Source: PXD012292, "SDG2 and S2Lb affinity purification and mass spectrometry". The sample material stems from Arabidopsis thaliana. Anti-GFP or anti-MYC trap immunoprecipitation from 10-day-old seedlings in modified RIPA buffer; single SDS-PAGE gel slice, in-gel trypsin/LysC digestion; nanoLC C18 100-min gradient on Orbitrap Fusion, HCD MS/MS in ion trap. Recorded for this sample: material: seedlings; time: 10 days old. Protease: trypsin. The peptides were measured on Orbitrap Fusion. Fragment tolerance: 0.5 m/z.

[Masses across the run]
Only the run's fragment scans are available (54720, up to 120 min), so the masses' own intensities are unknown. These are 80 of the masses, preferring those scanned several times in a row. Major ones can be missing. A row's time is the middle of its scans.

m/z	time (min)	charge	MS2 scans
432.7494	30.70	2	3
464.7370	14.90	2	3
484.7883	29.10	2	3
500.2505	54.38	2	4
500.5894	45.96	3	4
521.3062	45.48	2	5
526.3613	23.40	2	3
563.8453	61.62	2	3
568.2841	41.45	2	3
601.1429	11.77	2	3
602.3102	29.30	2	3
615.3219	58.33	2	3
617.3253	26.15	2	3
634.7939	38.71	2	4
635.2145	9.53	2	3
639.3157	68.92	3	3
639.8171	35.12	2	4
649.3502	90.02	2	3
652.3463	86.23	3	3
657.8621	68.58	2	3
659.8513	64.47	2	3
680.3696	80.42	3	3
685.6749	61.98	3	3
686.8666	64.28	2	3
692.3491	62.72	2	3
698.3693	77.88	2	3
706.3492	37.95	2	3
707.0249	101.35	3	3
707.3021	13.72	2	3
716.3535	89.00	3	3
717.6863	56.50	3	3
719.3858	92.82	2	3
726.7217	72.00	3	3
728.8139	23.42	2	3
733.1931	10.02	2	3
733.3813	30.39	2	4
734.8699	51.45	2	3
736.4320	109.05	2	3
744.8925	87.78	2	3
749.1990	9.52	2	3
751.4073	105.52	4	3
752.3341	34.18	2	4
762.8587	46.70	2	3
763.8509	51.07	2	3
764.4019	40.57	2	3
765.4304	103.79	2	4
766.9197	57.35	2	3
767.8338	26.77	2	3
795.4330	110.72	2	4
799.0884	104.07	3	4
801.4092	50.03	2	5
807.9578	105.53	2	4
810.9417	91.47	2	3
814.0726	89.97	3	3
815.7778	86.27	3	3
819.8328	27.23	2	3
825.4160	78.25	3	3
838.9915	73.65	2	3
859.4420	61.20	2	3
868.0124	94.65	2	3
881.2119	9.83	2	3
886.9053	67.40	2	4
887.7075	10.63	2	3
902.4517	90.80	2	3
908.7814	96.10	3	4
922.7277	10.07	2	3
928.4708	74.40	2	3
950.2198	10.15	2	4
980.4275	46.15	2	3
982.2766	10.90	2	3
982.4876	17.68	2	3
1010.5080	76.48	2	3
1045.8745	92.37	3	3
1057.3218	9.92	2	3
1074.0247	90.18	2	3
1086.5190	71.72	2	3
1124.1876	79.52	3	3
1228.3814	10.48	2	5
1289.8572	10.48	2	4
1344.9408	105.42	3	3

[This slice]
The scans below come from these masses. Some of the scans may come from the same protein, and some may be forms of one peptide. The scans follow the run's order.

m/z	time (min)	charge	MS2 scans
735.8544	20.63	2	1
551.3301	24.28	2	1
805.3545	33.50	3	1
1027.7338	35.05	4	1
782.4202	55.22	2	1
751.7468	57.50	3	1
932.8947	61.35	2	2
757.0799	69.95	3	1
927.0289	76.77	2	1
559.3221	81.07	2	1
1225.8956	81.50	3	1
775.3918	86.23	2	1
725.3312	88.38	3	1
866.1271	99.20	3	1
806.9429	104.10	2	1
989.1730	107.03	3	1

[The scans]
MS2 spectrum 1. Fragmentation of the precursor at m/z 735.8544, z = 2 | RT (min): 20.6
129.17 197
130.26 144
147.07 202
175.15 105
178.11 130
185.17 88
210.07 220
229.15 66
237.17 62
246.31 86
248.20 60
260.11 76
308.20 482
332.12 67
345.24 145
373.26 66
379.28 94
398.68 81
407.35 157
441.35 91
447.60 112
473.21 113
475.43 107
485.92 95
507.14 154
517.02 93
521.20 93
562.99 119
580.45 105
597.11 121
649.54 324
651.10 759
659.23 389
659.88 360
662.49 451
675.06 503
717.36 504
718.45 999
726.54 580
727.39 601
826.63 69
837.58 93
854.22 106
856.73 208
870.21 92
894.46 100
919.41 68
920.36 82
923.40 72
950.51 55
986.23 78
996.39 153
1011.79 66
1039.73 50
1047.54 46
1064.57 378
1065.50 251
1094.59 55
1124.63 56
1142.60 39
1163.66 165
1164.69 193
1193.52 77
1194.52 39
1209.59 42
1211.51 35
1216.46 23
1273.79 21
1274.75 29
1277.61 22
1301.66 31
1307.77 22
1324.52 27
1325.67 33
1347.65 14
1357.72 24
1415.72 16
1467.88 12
Call: LGHVNC[+57.0215]DAEQSIK - firm
Source protein: Protein disulfide-isomerase like 2-2 (PDIL2-2, Q9MAU6)
Matched peaks: 147.07 (y1); 260.11 (y2); 475.43 (y4); 675.06 (y6); 950.51 (y8); 1064.57 (y9); 1163.66 (y10); 651.10 (y11 2+); 1357.72 (y12); 308.20 (b3); 407.35 (b4); 521.20 (b5); 398.68 (b7 2+); 996.39 (b9); 1124.63 (b10); 562.99 (b10 2+); 1211.51 (b11); 1324.52 (b12); 129.17 (y1-H2O); 1047.54 (y9-NH3); 1193.52 (b11-H2O); 1307.77 (b12-NH3); 379.28 (a4); 726.54 (precursor-H2O 2+); 1065.50 (y9 isotope)

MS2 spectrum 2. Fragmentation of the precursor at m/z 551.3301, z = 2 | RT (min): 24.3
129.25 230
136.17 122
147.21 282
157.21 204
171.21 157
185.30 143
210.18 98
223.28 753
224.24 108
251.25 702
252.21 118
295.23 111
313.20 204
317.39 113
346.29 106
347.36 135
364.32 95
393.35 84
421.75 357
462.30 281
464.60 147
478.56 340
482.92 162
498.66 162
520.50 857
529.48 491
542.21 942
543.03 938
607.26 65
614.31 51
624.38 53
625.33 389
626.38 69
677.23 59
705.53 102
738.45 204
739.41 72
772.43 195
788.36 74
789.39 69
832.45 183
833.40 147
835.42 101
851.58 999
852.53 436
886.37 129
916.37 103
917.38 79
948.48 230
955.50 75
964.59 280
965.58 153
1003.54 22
Call: HILNLGHGIK - firm
Source protein: Uroporphyrinogen decarboxylase 2, chloroplastic (HEME2, O22886)
Matched peaks: 147.21 (y1); 317.39 (y3); 624.38 (y6); 738.45 (y7); 851.58 (y8); 964.59 (y9); 482.92 (y9 2+); 251.25 (b2); 364.32 (b3); 393.35 (b7 2+); 421.75 (b8 2+); 955.50 (b9); 129.25 (y1-H2O); 346.29 (b3-H2O); 223.28 (a2); 542.21 (precursor-H2O 2+); 739.41 (y7 isotope); 852.53 (y8 isotope); 965.58 (y9 isotope)

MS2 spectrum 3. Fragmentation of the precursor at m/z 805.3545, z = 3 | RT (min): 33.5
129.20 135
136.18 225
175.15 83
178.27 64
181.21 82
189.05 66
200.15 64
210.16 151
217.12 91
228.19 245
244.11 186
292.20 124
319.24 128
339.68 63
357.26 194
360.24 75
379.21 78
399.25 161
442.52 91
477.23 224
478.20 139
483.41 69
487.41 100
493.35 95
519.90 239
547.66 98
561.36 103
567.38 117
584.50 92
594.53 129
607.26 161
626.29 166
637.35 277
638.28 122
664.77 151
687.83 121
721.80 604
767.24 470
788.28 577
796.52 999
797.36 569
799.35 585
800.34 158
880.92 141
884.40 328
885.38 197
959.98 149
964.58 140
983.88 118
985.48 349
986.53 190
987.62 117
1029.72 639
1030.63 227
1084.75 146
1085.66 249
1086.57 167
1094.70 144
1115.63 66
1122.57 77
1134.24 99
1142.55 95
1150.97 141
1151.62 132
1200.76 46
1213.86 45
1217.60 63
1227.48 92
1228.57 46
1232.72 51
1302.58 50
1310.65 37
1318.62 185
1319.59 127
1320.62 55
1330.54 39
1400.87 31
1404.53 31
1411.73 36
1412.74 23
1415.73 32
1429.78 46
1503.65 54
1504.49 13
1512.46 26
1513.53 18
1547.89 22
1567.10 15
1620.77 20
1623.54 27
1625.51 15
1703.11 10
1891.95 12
Call: INEPSLHGYTDTTTSC[+57.0215]C[+57.0215]GTGSR - good
Source protein: GDSL esterase/lipase At3g14220 (At3g14220, Q9LJP2)
Matched peaks: 175.15 (y1); 319.24 (y3); 477.23 (y5); 637.35 (y6); 797.36 (y7); 399.25 (y7 2+); 884.40 (y8); 985.48 (y9); 493.35 (y9 2+); 594.53 (y11 2+); 1302.58 (y12); 1029.72 (y19 2+); 1150.97 (y21 2+); 228.19 (b2); 357.26 (b3); 664.77 (b12 2+); 1429.78 (b13); 244.11 (y2-H2O); 210.16 (b2-H2O); 1310.65 (b12-H2O); 1411.73 (b13-H2O); 200.15 (a2); 799.35 (precursor-H2O 3+); 136.18 (imm(Y)); 638.28 (y6 isotope); 885.38 (y8 isotope); 986.53 (y9 isotope)

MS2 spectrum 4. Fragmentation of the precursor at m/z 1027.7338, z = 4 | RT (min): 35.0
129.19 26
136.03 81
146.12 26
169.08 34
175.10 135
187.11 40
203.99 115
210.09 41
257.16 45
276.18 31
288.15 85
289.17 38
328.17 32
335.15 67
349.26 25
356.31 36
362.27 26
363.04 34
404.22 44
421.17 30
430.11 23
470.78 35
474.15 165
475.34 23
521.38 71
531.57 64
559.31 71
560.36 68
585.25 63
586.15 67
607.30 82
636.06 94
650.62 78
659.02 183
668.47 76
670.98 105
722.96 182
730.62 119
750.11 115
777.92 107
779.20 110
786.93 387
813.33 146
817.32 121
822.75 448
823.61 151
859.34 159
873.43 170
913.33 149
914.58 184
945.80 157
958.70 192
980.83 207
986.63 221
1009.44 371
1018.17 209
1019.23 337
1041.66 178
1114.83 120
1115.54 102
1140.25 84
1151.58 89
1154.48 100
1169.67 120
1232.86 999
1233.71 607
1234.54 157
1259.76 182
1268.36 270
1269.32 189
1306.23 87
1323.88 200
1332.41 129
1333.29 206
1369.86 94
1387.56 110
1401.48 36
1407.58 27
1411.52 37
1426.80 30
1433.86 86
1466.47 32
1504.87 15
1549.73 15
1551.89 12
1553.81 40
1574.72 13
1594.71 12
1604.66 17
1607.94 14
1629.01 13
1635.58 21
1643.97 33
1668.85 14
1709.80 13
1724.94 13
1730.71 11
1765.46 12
Call: GNYAQNHQQQFQQAPSQPHQYEQQQQQQQQWLR - good; alternatively GNYAQNHQQQFQQAPSQPHQYQQQQQQQQQWLR with an M+1 precursor - speculative
The fragments do not clearly separate these candidates.
Source protein: DEAD-box ATP-dependent RNA helicase 8 (RH8, Q8RXK6) (or a close relative)
Matched peaks, taking the likeliest candidate: 175.10 (y1); 288.15 (y2); 474.15 (y3); 730.62 (y5); 430.11 (y6 2+); 986.63 (y7); 1114.83 (y8); 750.11 (y11 2+); 980.83 (y23 3+); 1154.48 (y27 3+); 335.15 (b3); 913.33 (b8); 521.38 (b9 2+); 1169.67 (b10); 659.02 (b11 2+); 722.96 (b12 2+); 786.93 (b13 2+); 1643.97 (b14); 914.58 (b16 2+); 1369.86 (b23 2+); 1433.86 (b24 2+); 1259.76 (y20-H2O 2+); 1323.88 (y21-H2O 2+); 1151.58 (b10-H2O); 1426.80 (b12-H2O); 1018.17 (b18-H2O 2+); 822.75 (y19 3+ or b14 2+); 1041.66 (b9 or b26 3+); 136.03 (imm(Y)); 475.34 (y3 isotope)

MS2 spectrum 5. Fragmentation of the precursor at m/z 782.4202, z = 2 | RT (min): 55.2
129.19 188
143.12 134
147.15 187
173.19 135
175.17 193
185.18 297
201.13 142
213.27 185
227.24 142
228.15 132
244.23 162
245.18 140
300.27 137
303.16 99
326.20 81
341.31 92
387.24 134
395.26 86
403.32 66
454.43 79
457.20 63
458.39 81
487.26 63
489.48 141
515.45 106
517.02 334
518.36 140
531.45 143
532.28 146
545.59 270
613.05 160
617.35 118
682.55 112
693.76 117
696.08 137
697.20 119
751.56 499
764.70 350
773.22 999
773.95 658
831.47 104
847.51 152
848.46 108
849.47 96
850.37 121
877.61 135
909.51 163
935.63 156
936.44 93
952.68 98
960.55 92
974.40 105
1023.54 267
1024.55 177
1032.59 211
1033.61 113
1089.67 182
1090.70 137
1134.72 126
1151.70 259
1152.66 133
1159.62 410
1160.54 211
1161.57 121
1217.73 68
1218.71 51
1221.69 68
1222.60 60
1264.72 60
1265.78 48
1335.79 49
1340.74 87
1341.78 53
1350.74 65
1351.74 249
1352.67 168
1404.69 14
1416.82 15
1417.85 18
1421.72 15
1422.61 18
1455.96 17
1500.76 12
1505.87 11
Call: LVSLQNYEQTLQK - fair
Source protein: Pyridoxine/pyridoxamine 5'-phosphate oxidase 1, chloroplastic (PPOX1, Q9LTX3), if the peptide is right
Matched peaks: 147.15 (y1); 489.48 (y4); 617.35 (y5); 909.51 (y7); 1023.54 (y8); 1151.70 (y9); 1264.72 (y10); 1351.74 (y11); 213.27 (b2); 300.27 (b3); 1417.85 (b12); 129.19 (y1-H2O); 395.26 (b4-H2O); 1159.62 (b10-NH3); 185.18 (a2); 773.22 (precursor-H2O 2+); 1024.55 (y8 isotope); 1152.66 (y9 isotope); 1160.54 (b10-NH3 isotope); 1265.78 (y10 isotope); 1352.67 (y11 isotope)

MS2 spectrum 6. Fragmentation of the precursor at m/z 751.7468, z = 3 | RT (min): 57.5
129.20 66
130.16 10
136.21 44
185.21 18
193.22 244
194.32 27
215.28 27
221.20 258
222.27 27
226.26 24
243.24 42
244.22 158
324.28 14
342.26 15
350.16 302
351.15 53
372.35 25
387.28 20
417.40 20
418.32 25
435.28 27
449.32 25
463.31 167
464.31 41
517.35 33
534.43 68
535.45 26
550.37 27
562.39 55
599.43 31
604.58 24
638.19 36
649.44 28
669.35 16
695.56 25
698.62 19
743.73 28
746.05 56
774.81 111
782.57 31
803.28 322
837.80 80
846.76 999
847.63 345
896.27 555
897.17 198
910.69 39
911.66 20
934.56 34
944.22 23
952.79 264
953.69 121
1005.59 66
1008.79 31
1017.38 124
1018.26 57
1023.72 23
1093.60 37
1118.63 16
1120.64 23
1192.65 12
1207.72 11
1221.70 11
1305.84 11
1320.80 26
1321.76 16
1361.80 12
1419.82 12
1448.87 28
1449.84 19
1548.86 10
Call: GYELVSGGTDNHLVLVNLKPK - firm
Source protein: Serine hydroxymethyltransferase 1, mitochondrial (SHM1, Q9SZJ5)
Matched peaks: 244.22 (y2); 372.35 (y3); 243.24 (y4 2+); 599.43 (y5); 910.69 (y8); 1023.72 (y9); 638.19 (y11 2+); 695.56 (y12 2+); 774.81 (y14 2+); 803.28 (y15 2+); 846.76 (y16 2+); 896.27 (y17 2+); 952.79 (y18 2+); 1017.38 (y19 2+); 221.20 (b2); 350.16 (b3); 463.31 (b4); 562.39 (b5); 649.44 (b6); 1093.60 (b11); 1005.59 (b19 2+); 129.20 (y1-H2O); 226.26 (y2-H2O); 193.22 (a2); 435.28 (a4); 136.21 (imm(Y)); 351.15 (b3 isotope); 464.31 (b4 isotope); 911.66 (y8 isotope)

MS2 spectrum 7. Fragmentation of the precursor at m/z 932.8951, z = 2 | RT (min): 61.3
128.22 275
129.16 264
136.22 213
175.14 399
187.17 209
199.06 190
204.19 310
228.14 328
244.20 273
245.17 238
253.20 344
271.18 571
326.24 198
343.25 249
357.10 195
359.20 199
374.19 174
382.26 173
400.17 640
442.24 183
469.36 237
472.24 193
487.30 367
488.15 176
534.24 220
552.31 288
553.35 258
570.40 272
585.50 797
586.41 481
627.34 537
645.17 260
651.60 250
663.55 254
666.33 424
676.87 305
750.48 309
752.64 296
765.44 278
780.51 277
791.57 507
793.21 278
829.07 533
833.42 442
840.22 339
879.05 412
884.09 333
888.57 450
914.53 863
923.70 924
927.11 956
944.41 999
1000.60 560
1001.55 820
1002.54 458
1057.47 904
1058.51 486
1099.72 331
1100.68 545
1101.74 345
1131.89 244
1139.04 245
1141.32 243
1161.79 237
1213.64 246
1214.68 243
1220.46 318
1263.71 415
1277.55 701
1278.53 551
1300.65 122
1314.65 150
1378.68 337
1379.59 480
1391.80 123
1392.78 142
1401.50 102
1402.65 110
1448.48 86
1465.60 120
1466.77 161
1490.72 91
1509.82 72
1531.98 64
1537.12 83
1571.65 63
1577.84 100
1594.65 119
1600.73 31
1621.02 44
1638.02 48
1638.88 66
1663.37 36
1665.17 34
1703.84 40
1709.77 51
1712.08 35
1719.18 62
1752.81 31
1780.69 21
Call: [+42.0106]-LDESTGYIDYDQM[+15.9949]EK - good
Source protein: Serine hydroxymethyltransferase 1, mitochondrial (SHM1, Q9SZJ5)
Matched peaks: 666.33 (y5); 944.41 (y7); 1057.47 (y8); 1220.46 (y9); 1277.55 (y10); 1378.68 (y11); 1465.60 (y12); 1594.65 (y13); 1709.77 (y14); 271.18 (b2); 400.17 (b3); 487.30 (b4); 645.17 (b6); 1314.65 (b11); 534.24 (y4-NH3); 253.20 (b2-H2O); 382.26 (b3-H2O); 469.36 (b4-H2O); 570.40 (b5-H2O); 627.34 (b6-H2O); 1571.65 (b13-H2O); 128.22 (a1); 923.70 (precursor-H2O 2+); 136.22 (imm(Y)); 1058.51 (y8 isotope); 1278.53 (y10 isotope)

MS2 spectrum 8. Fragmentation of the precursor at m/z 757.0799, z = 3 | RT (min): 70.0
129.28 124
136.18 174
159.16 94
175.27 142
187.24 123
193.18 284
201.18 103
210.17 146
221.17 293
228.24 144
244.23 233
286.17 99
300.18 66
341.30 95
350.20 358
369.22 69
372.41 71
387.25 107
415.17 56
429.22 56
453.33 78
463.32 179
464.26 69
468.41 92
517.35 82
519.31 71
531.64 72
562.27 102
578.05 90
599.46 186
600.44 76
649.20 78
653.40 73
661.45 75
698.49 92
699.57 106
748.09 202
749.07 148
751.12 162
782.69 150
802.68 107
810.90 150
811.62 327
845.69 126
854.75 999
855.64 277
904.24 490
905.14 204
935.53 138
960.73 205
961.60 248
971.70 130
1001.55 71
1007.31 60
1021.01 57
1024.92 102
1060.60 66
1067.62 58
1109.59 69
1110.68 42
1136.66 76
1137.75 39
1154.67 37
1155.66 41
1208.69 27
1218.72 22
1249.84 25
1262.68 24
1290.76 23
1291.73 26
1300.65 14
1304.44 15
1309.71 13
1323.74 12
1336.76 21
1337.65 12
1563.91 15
Against scan 6, this peptide measures about 16.00 Da heavier. The peaks in common include that scan's b2, b3, b4, b5, y2, y3 and y5. Moved by the same mass, divided by the ion's charge: that scan's y14 2+ to 782.69, y15 2+ to 810.90, y16 2+ to 854.75, y17 2+ to 904.24, y18 2+ to 960.73.
Call: GYELVSGGTDNH[+15.9949]LVLVNLKPK - fair
Source protein: Serine hydroxymethyltransferase 1, mitochondrial (SHM1, Q9SZJ5), if the peptide is right
Matched peaks: 244.23 (y2); 372.41 (y3); 599.46 (y5); 300.18 (y5 2+); 698.49 (y6); 811.62 (y7); 1290.76 (y11); 1563.91 (y14); 782.69 (y14 2+); 810.90 (y15 2+); 854.75 (y16 2+); 904.24 (y17 2+); 960.73 (y18 2+); 221.17 (b2); 350.20 (b3); 463.32 (b4); 562.27 (b5); 468.41 (y4-NH3); 845.69 (y16-H2O 2+); 193.18 (a2); 751.12 (precursor-H2O 3+); 136.18 (imm(Y)); 464.26 (b4 isotope); 600.44 (y5 isotope)

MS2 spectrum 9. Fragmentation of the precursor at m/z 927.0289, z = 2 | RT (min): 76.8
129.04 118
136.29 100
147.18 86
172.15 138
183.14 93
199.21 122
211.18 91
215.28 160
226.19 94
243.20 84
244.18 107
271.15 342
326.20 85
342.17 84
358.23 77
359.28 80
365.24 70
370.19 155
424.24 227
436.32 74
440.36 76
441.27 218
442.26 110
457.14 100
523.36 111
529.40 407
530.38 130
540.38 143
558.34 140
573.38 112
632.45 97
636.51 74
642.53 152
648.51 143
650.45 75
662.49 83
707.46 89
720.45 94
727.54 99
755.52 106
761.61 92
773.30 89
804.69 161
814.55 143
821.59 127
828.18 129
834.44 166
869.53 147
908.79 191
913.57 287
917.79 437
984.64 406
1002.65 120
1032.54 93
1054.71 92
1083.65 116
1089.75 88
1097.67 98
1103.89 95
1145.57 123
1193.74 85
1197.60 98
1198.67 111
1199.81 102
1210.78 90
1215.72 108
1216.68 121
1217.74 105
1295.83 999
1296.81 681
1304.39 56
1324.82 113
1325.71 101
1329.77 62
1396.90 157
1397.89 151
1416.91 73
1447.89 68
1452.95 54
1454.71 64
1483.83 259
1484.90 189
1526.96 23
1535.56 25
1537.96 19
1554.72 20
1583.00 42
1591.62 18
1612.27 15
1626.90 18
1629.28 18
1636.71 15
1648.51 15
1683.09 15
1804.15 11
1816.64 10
Call: GNVVSTPTIAGTILPGVTR - firm
Source protein: Methionine aminotransferase BCAT4 (BCAT4, Q9LE06)
Matched peaks: 529.40 (y5); 642.53 (y6); 755.52 (y7); 913.57 (y9); 984.64 (y10); 1097.67 (y11); 1198.67 (y12); 1295.83 (y13); 648.51 (y13 2+); 1396.90 (y14); 1483.83 (y15); 1583.00 (y16); 172.15 (b2); 271.15 (b3); 370.19 (b4); 558.34 (b6); 869.53 (b9); 1324.82 (b14); 358.23 (y3-NH3); 440.36 (b5-NH3); 540.38 (b6-H2O); 1193.74 (b13-H2O); 243.20 (a3); 342.17 (a4); 917.79 (precursor-H2O 2+); 1199.81 (y12 isotope); 1296.81 (y13 isotope); 1325.71 (b14 isotope); 1397.89 (y14 isotope); 1484.90 (y15 isotope)

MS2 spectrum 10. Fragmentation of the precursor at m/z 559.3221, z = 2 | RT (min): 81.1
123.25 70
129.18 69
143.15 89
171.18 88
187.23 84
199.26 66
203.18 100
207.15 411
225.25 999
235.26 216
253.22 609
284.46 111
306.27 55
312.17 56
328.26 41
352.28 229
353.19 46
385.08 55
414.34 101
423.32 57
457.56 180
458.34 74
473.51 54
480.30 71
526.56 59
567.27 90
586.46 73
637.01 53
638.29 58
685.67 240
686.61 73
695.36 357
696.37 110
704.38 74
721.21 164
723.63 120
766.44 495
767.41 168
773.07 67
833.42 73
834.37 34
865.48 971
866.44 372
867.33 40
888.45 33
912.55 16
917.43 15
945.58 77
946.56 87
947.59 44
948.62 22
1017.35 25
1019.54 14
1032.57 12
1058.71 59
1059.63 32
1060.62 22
Call: [+26.0157]-LIVAGASAYAR - fair
Source protein: Serine hydroxymethyltransferase 1, mitochondrial (SHM1, Q9SZJ5) (or a close relative), if the peptide is right
Matched peaks: 567.27 (y5); 284.46 (y5 2+); 695.36 (y7); 766.44 (y8); 865.48 (y9); 253.22 (b2); 352.28 (b3); 423.32 (b4); 235.26 (b2-H2O); 225.25 (a2); 353.19 (b3 isotope); 696.37 (y7 isotope); 767.41 (y8 isotope); 866.44 (y9 isotope)

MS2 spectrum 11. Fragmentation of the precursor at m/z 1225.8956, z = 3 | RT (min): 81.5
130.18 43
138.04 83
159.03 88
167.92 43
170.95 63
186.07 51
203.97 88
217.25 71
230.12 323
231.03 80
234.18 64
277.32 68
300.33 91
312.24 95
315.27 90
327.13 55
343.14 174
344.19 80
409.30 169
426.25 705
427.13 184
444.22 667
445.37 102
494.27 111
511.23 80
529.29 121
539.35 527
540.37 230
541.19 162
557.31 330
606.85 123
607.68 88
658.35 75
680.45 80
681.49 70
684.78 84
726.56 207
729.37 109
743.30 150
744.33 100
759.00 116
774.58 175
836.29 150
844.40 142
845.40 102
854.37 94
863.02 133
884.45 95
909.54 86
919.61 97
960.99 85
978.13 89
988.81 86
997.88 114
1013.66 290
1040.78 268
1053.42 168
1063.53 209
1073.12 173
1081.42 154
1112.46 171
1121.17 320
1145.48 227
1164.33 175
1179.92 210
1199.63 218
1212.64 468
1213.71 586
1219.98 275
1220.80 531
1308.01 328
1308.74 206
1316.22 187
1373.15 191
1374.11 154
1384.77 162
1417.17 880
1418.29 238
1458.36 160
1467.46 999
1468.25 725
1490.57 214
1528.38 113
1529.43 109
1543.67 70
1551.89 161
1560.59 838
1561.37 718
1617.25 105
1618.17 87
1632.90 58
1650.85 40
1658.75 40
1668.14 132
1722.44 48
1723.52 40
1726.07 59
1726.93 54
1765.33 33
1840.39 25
Call: DNLTLWTSDM[+15.9949]QDDVADDIKEAAPAAAKPADEQQS - good
Source protein: 14-3-3-like protein GF14 chi (GRF1, P42643)
Matched peaks: 234.18 (y2); 774.58 (y7); 1212.64 (y12); 606.85 (y12 2+); 863.02 (y17 2+); 978.13 (y19 2+); 1013.66 (y20 2+); 1373.15 (y26 2+); 1467.46 (y28 2+); 1560.59 (y29 2+); 1040.78 (y29 3+); 230.12 (b2); 343.14 (b3); 444.22 (b4); 557.31 (b5); 743.30 (b6); 844.40 (b7); 1650.85 (b14); 217.25 (y2-NH3); 884.45 (y8-H2O); 1458.36 (y28-H2O 2+); 426.25 (b4-H2O); 539.35 (b5-H2O); 1632.90 (b14-H2O); 315.27 (a3); 529.29 (a5); 1308.01 (b24-H2O 2+ or b24-NH3 2+); 1219.98 (precursor-H2O 3+); 159.03 (imm(W)); 427.13 (b4-H2O isotope); 445.37 (b4 isotope); 540.37 (b5-H2O isotope)

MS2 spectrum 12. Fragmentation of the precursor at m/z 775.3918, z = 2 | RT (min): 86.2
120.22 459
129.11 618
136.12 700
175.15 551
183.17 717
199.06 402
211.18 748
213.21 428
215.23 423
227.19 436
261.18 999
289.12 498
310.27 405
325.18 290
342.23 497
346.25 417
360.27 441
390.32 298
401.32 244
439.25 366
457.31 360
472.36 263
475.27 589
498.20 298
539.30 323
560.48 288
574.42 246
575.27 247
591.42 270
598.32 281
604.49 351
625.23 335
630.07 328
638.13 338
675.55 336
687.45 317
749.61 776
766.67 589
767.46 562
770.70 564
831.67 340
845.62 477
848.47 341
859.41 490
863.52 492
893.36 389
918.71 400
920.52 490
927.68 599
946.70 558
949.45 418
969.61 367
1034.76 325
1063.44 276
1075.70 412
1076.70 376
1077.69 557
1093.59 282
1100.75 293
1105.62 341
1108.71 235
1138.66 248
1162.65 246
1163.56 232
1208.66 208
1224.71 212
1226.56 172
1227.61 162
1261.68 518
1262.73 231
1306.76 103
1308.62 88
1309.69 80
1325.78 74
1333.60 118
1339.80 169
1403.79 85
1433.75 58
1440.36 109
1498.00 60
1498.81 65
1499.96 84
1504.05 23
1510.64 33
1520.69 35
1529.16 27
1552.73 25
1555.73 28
Call: [+26.0157]-DFGEETTALSIVNK - good
Source protein: Small ribosomal subunit protein eS12z (RPS12A, Q9S9P1)
Matched peaks: 360.27 (y3); 560.48 (y5); 845.62 (y8); 946.70 (y9); 1075.70 (y10); 1261.68 (y12); 289.12 (b2); 346.25 (b3); 475.27 (b4); 604.49 (b5); 1077.69 (b10); 1403.79 (b13); 129.11 (y1-H2O); 342.23 (y3-H2O); 457.31 (b4-H2O); 859.41 (b8-H2O); 1162.65 (a11); 261.18 (y2 or a2); 766.67 (precursor-H2O 2+); 120.22 (imm(F)); 1262.73 (y12 isotope)

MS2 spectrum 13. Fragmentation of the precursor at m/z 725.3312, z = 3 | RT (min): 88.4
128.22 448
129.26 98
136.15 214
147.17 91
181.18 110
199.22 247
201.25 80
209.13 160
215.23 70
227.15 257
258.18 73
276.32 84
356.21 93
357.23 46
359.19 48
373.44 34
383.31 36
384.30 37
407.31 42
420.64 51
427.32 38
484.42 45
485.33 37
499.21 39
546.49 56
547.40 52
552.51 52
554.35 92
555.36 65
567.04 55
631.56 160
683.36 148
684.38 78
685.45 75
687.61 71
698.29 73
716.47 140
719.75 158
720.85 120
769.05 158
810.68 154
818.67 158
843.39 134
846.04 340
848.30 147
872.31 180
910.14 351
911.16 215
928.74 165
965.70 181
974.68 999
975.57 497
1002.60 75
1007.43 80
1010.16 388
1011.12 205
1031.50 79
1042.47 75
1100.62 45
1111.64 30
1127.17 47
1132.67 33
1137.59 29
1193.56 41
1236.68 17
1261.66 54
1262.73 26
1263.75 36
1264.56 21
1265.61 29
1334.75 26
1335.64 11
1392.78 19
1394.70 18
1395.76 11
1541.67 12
Call: [+42.0106]-LAEQAERYEEMVEFMEK - good
Source protein: 14-3-3-like protein GF14 chi (GRF1, P42643) (or a close relative)
Matched peaks: 147.17 (y1); 276.32 (y2); 407.31 (y3); 554.35 (y4); 683.36 (y5); 1042.47 (y8); 1334.75 (y10); 846.04 (y13 2+); 910.14 (y14 2+); 974.68 (y15 2+); 1010.16 (y16 2+); 227.15 (b2); 356.21 (b3); 484.42 (b4); 420.64 (b7 2+); 1132.67 (b9); 567.04 (b9 2+); 1261.66 (b10); 631.56 (b10 2+); 1392.78 (b11); 258.18 (y2-H2O); 965.70 (y15-H2O 2+); 209.13 (b2-H2O); 128.22 (a1); 199.22 (a2); 810.68 (y12 2+ or b13 2+); 719.75 (precursor-H2O 3+); 136.15 (imm(Y)); 1262.73 (b10 isotope); 1335.64 (y10 isotope)

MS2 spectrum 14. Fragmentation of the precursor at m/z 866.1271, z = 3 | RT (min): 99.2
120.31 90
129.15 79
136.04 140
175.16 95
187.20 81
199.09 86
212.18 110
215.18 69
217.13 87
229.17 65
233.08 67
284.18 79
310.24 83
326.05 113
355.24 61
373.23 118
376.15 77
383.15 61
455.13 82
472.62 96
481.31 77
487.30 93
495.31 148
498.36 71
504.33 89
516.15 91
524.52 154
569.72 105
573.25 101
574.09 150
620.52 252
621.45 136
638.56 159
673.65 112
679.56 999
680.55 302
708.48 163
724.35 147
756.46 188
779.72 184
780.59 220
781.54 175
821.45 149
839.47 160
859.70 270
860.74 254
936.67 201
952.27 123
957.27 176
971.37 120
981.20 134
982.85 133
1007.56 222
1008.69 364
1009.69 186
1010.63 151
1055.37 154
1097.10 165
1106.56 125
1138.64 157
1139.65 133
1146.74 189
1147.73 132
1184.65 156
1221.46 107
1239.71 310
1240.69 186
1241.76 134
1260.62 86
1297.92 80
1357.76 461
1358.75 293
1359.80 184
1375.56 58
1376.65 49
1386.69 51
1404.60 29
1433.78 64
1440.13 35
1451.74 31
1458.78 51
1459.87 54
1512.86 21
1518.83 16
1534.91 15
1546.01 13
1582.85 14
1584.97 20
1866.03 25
Call: KGNPPVMPSVMTPGGPLDLSSVLFR - firm
Source protein: ATP-dependent Clp protease proteolytic subunit 6, chloroplastic (CLPP6, Q9SAA2)
Matched peaks: 175.16 (y1); 621.45 (y5); 708.48 (y6); 936.67 (y8); 1146.74 (y10); 574.09 (y10 2+); 1260.62 (y12); 1357.76 (y13); 679.56 (y13 2+); 1458.78 (y14); 199.09 (b4 2+); 724.35 (b7); 455.13 (b9 2+); 1007.56 (b10); 504.33 (b10 2+); 1138.64 (b11); 1239.71 (b12); 620.52 (b12 2+); 1433.78 (b15-NH3); 821.45 (b8 or y7); 1139.65 (b11 isotope); 1147.73 (y10 isotope); 1240.69 (b12 isotope); 1358.75 (y13 isotope); 1459.87 (y14 isotope)

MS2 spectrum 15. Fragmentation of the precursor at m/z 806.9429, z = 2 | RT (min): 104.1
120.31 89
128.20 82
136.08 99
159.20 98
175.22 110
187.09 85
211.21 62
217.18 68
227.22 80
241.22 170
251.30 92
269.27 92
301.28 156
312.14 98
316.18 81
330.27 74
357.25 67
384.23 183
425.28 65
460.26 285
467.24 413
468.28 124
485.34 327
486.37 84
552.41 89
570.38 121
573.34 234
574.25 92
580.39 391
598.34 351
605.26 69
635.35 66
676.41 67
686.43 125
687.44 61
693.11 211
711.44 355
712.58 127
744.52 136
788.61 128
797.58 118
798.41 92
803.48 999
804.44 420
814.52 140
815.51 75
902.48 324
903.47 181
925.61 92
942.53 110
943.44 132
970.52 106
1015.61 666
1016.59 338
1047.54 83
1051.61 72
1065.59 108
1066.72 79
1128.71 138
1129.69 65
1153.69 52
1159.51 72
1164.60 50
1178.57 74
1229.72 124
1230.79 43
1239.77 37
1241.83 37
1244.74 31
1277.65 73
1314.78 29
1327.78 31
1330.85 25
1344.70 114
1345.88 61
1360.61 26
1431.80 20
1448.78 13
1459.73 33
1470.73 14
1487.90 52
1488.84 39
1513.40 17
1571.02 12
Call: [+42.0106]-LLDTILVPAAASGDSK - tentative
Source protein: 14-3-3-like protein GF14 chi (GRF1, P42643), if the peptide is right
Matched peaks: 635.35 (y7); 803.48 (y9); 902.48 (y10); 1015.61 (y11); 1128.71 (y12); 1229.72 (y13); 1344.70 (y14); 269.27 (b2); 384.23 (b3); 485.34 (b4); 598.34 (b5); 711.44 (b6); 217.18 (y2-NH3); 1327.78 (y14-NH3); 251.30 (b2-H2O); 467.24 (b4-H2O); 580.39 (b5-H2O); 1448.78 (b15-H2O); 128.20 (a1); 241.22 (a2); 570.38 (a5); 468.28 (b4-H2O isotope); 486.37 (b4 isotope); 712.58 (b6 isotope); 804.44 (y9 isotope); 903.47 (y10 isotope); 1016.59 (y11 isotope); 1129.69 (y12 isotope); 1230.79 (y13 isotope); 1345.88 (y14 isotope)

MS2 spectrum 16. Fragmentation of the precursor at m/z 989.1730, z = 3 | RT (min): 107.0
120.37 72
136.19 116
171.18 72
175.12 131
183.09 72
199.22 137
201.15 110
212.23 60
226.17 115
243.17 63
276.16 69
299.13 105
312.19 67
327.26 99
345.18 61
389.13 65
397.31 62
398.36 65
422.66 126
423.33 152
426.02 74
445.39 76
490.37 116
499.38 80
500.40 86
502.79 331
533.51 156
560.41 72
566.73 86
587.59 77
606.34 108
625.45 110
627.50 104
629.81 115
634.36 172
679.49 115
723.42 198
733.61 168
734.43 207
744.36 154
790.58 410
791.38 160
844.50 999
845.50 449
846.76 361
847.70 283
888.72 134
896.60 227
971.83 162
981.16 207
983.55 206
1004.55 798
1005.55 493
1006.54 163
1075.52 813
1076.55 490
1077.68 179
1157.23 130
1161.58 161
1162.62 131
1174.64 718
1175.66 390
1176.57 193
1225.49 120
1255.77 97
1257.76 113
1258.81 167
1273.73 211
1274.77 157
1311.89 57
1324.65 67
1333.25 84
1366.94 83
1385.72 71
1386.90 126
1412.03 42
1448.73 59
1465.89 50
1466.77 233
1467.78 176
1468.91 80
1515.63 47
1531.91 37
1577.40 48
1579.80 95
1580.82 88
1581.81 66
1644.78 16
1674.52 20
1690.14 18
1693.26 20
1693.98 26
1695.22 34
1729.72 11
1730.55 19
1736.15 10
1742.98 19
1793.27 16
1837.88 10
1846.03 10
Call: YYPTVVDLAQNSDILVVAC[+57.0215]PLTEQTR - firm
Source protein: Glyoxylate/hydroxypyruvate reductase A HPR2 (HPR2, Q9CA90)
Matched peaks: 175.12 (y1); 276.16 (y2); 634.36 (y5); 844.50 (y7); 1004.55 (y8); 502.79 (y8 2+); 1075.52 (y9); 1174.64 (y10); 1273.73 (y11); 1386.90 (y12); 327.26 (b2); 723.42 (b6); 1466.77 (b13); 1579.80 (b14); 790.58 (b14 2+); 846.76 (b15 2+); 896.60 (b16 2+); 1255.77 (y11-H2O); 606.34 (b5-H2O); 1448.73 (b13-H2O); 299.13 (a2); 983.55 (precursor-H2O 3+); 136.19 (imm(Y)); 845.50 (y7 isotope); 1005.55 (y8 isotope); 1076.55 (y9 isotope); 1175.66 (y10 isotope); 1274.77 (y11 isotope); 1467.78 (b13 isotope); 1580.82 (b14 isotope)

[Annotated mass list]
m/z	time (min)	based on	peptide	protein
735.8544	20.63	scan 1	LGHVNC[+57.0215]DAEQSIK	PDIL2-2
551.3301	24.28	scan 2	HILNLGHGIK	HEME2
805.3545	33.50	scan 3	INEPSLHGYTDTTTSC[+57.0215]C[+57.0215]GTGSR	At3g14220
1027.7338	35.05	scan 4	GNYAQNHQQQFQQAPSQPHQYEQQQQQQQQWLR	RH8 (or a close relative)
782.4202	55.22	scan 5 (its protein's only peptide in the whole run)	LVSLQNYEQTLQK (uncertain)	PPOX1, if the peptide is right (rests on one peptide)
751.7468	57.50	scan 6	GYELVSGGTDNHLVLVNLKPK	SHM1
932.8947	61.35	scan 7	[+42.0106]-LDESTGYIDYDQM[+15.9949]EK	SHM1
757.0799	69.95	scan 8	GYELVSGGTDNH[+15.9949]LVLVNLKPK (uncertain)	SHM1, if the peptide is right
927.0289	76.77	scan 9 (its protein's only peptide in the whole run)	GNVVSTPTIAGTILPGVTR	BCAT4 (rests on one peptide)
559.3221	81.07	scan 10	[+26.0157]-LIVAGASAYAR (uncertain)	SHM1 (or a close relative), if the peptide is right
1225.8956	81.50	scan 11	DNLTLWTSDM[+15.9949]QDDVADDIKEAAPAAAKPADEQQS	GRF1
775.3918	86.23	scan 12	[+26.0157]-DFGEETTALSIVNK	RPS12A
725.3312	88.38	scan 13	[+42.0106]-LAEQAERYEEMVEFMEK	GRF1 (or a close relative)
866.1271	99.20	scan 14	KGNPPVMPSVMTPGGPLDLSSVLFR	CLPP6
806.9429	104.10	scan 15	[+42.0106]-LLDTILVPAAASGDSK (only a guess)	GRF1, if the peptide is right
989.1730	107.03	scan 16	YYPTVVDLAQNSDILVVAC[+57.0215]PLTEQTR	HPR2

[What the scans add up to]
- Scans 6 and 7: 2 peptides of Serine hydroxymethyltransferase 1, mitochondrial (SHM1, Q9SZJ5). These scans cover residues 203-217 and 374-394 of its 517 residues. Scans 8 and 10 may belong here too.
- Scans 11 and 13: 2 peptides of 14-3-3-like protein GF14 chi (GRF1, P42643). These scans cover residues 19-35 and 234-267 of its 267 residues. 1 of the peptides could also come from a close relative. Scan 15 may belong here too.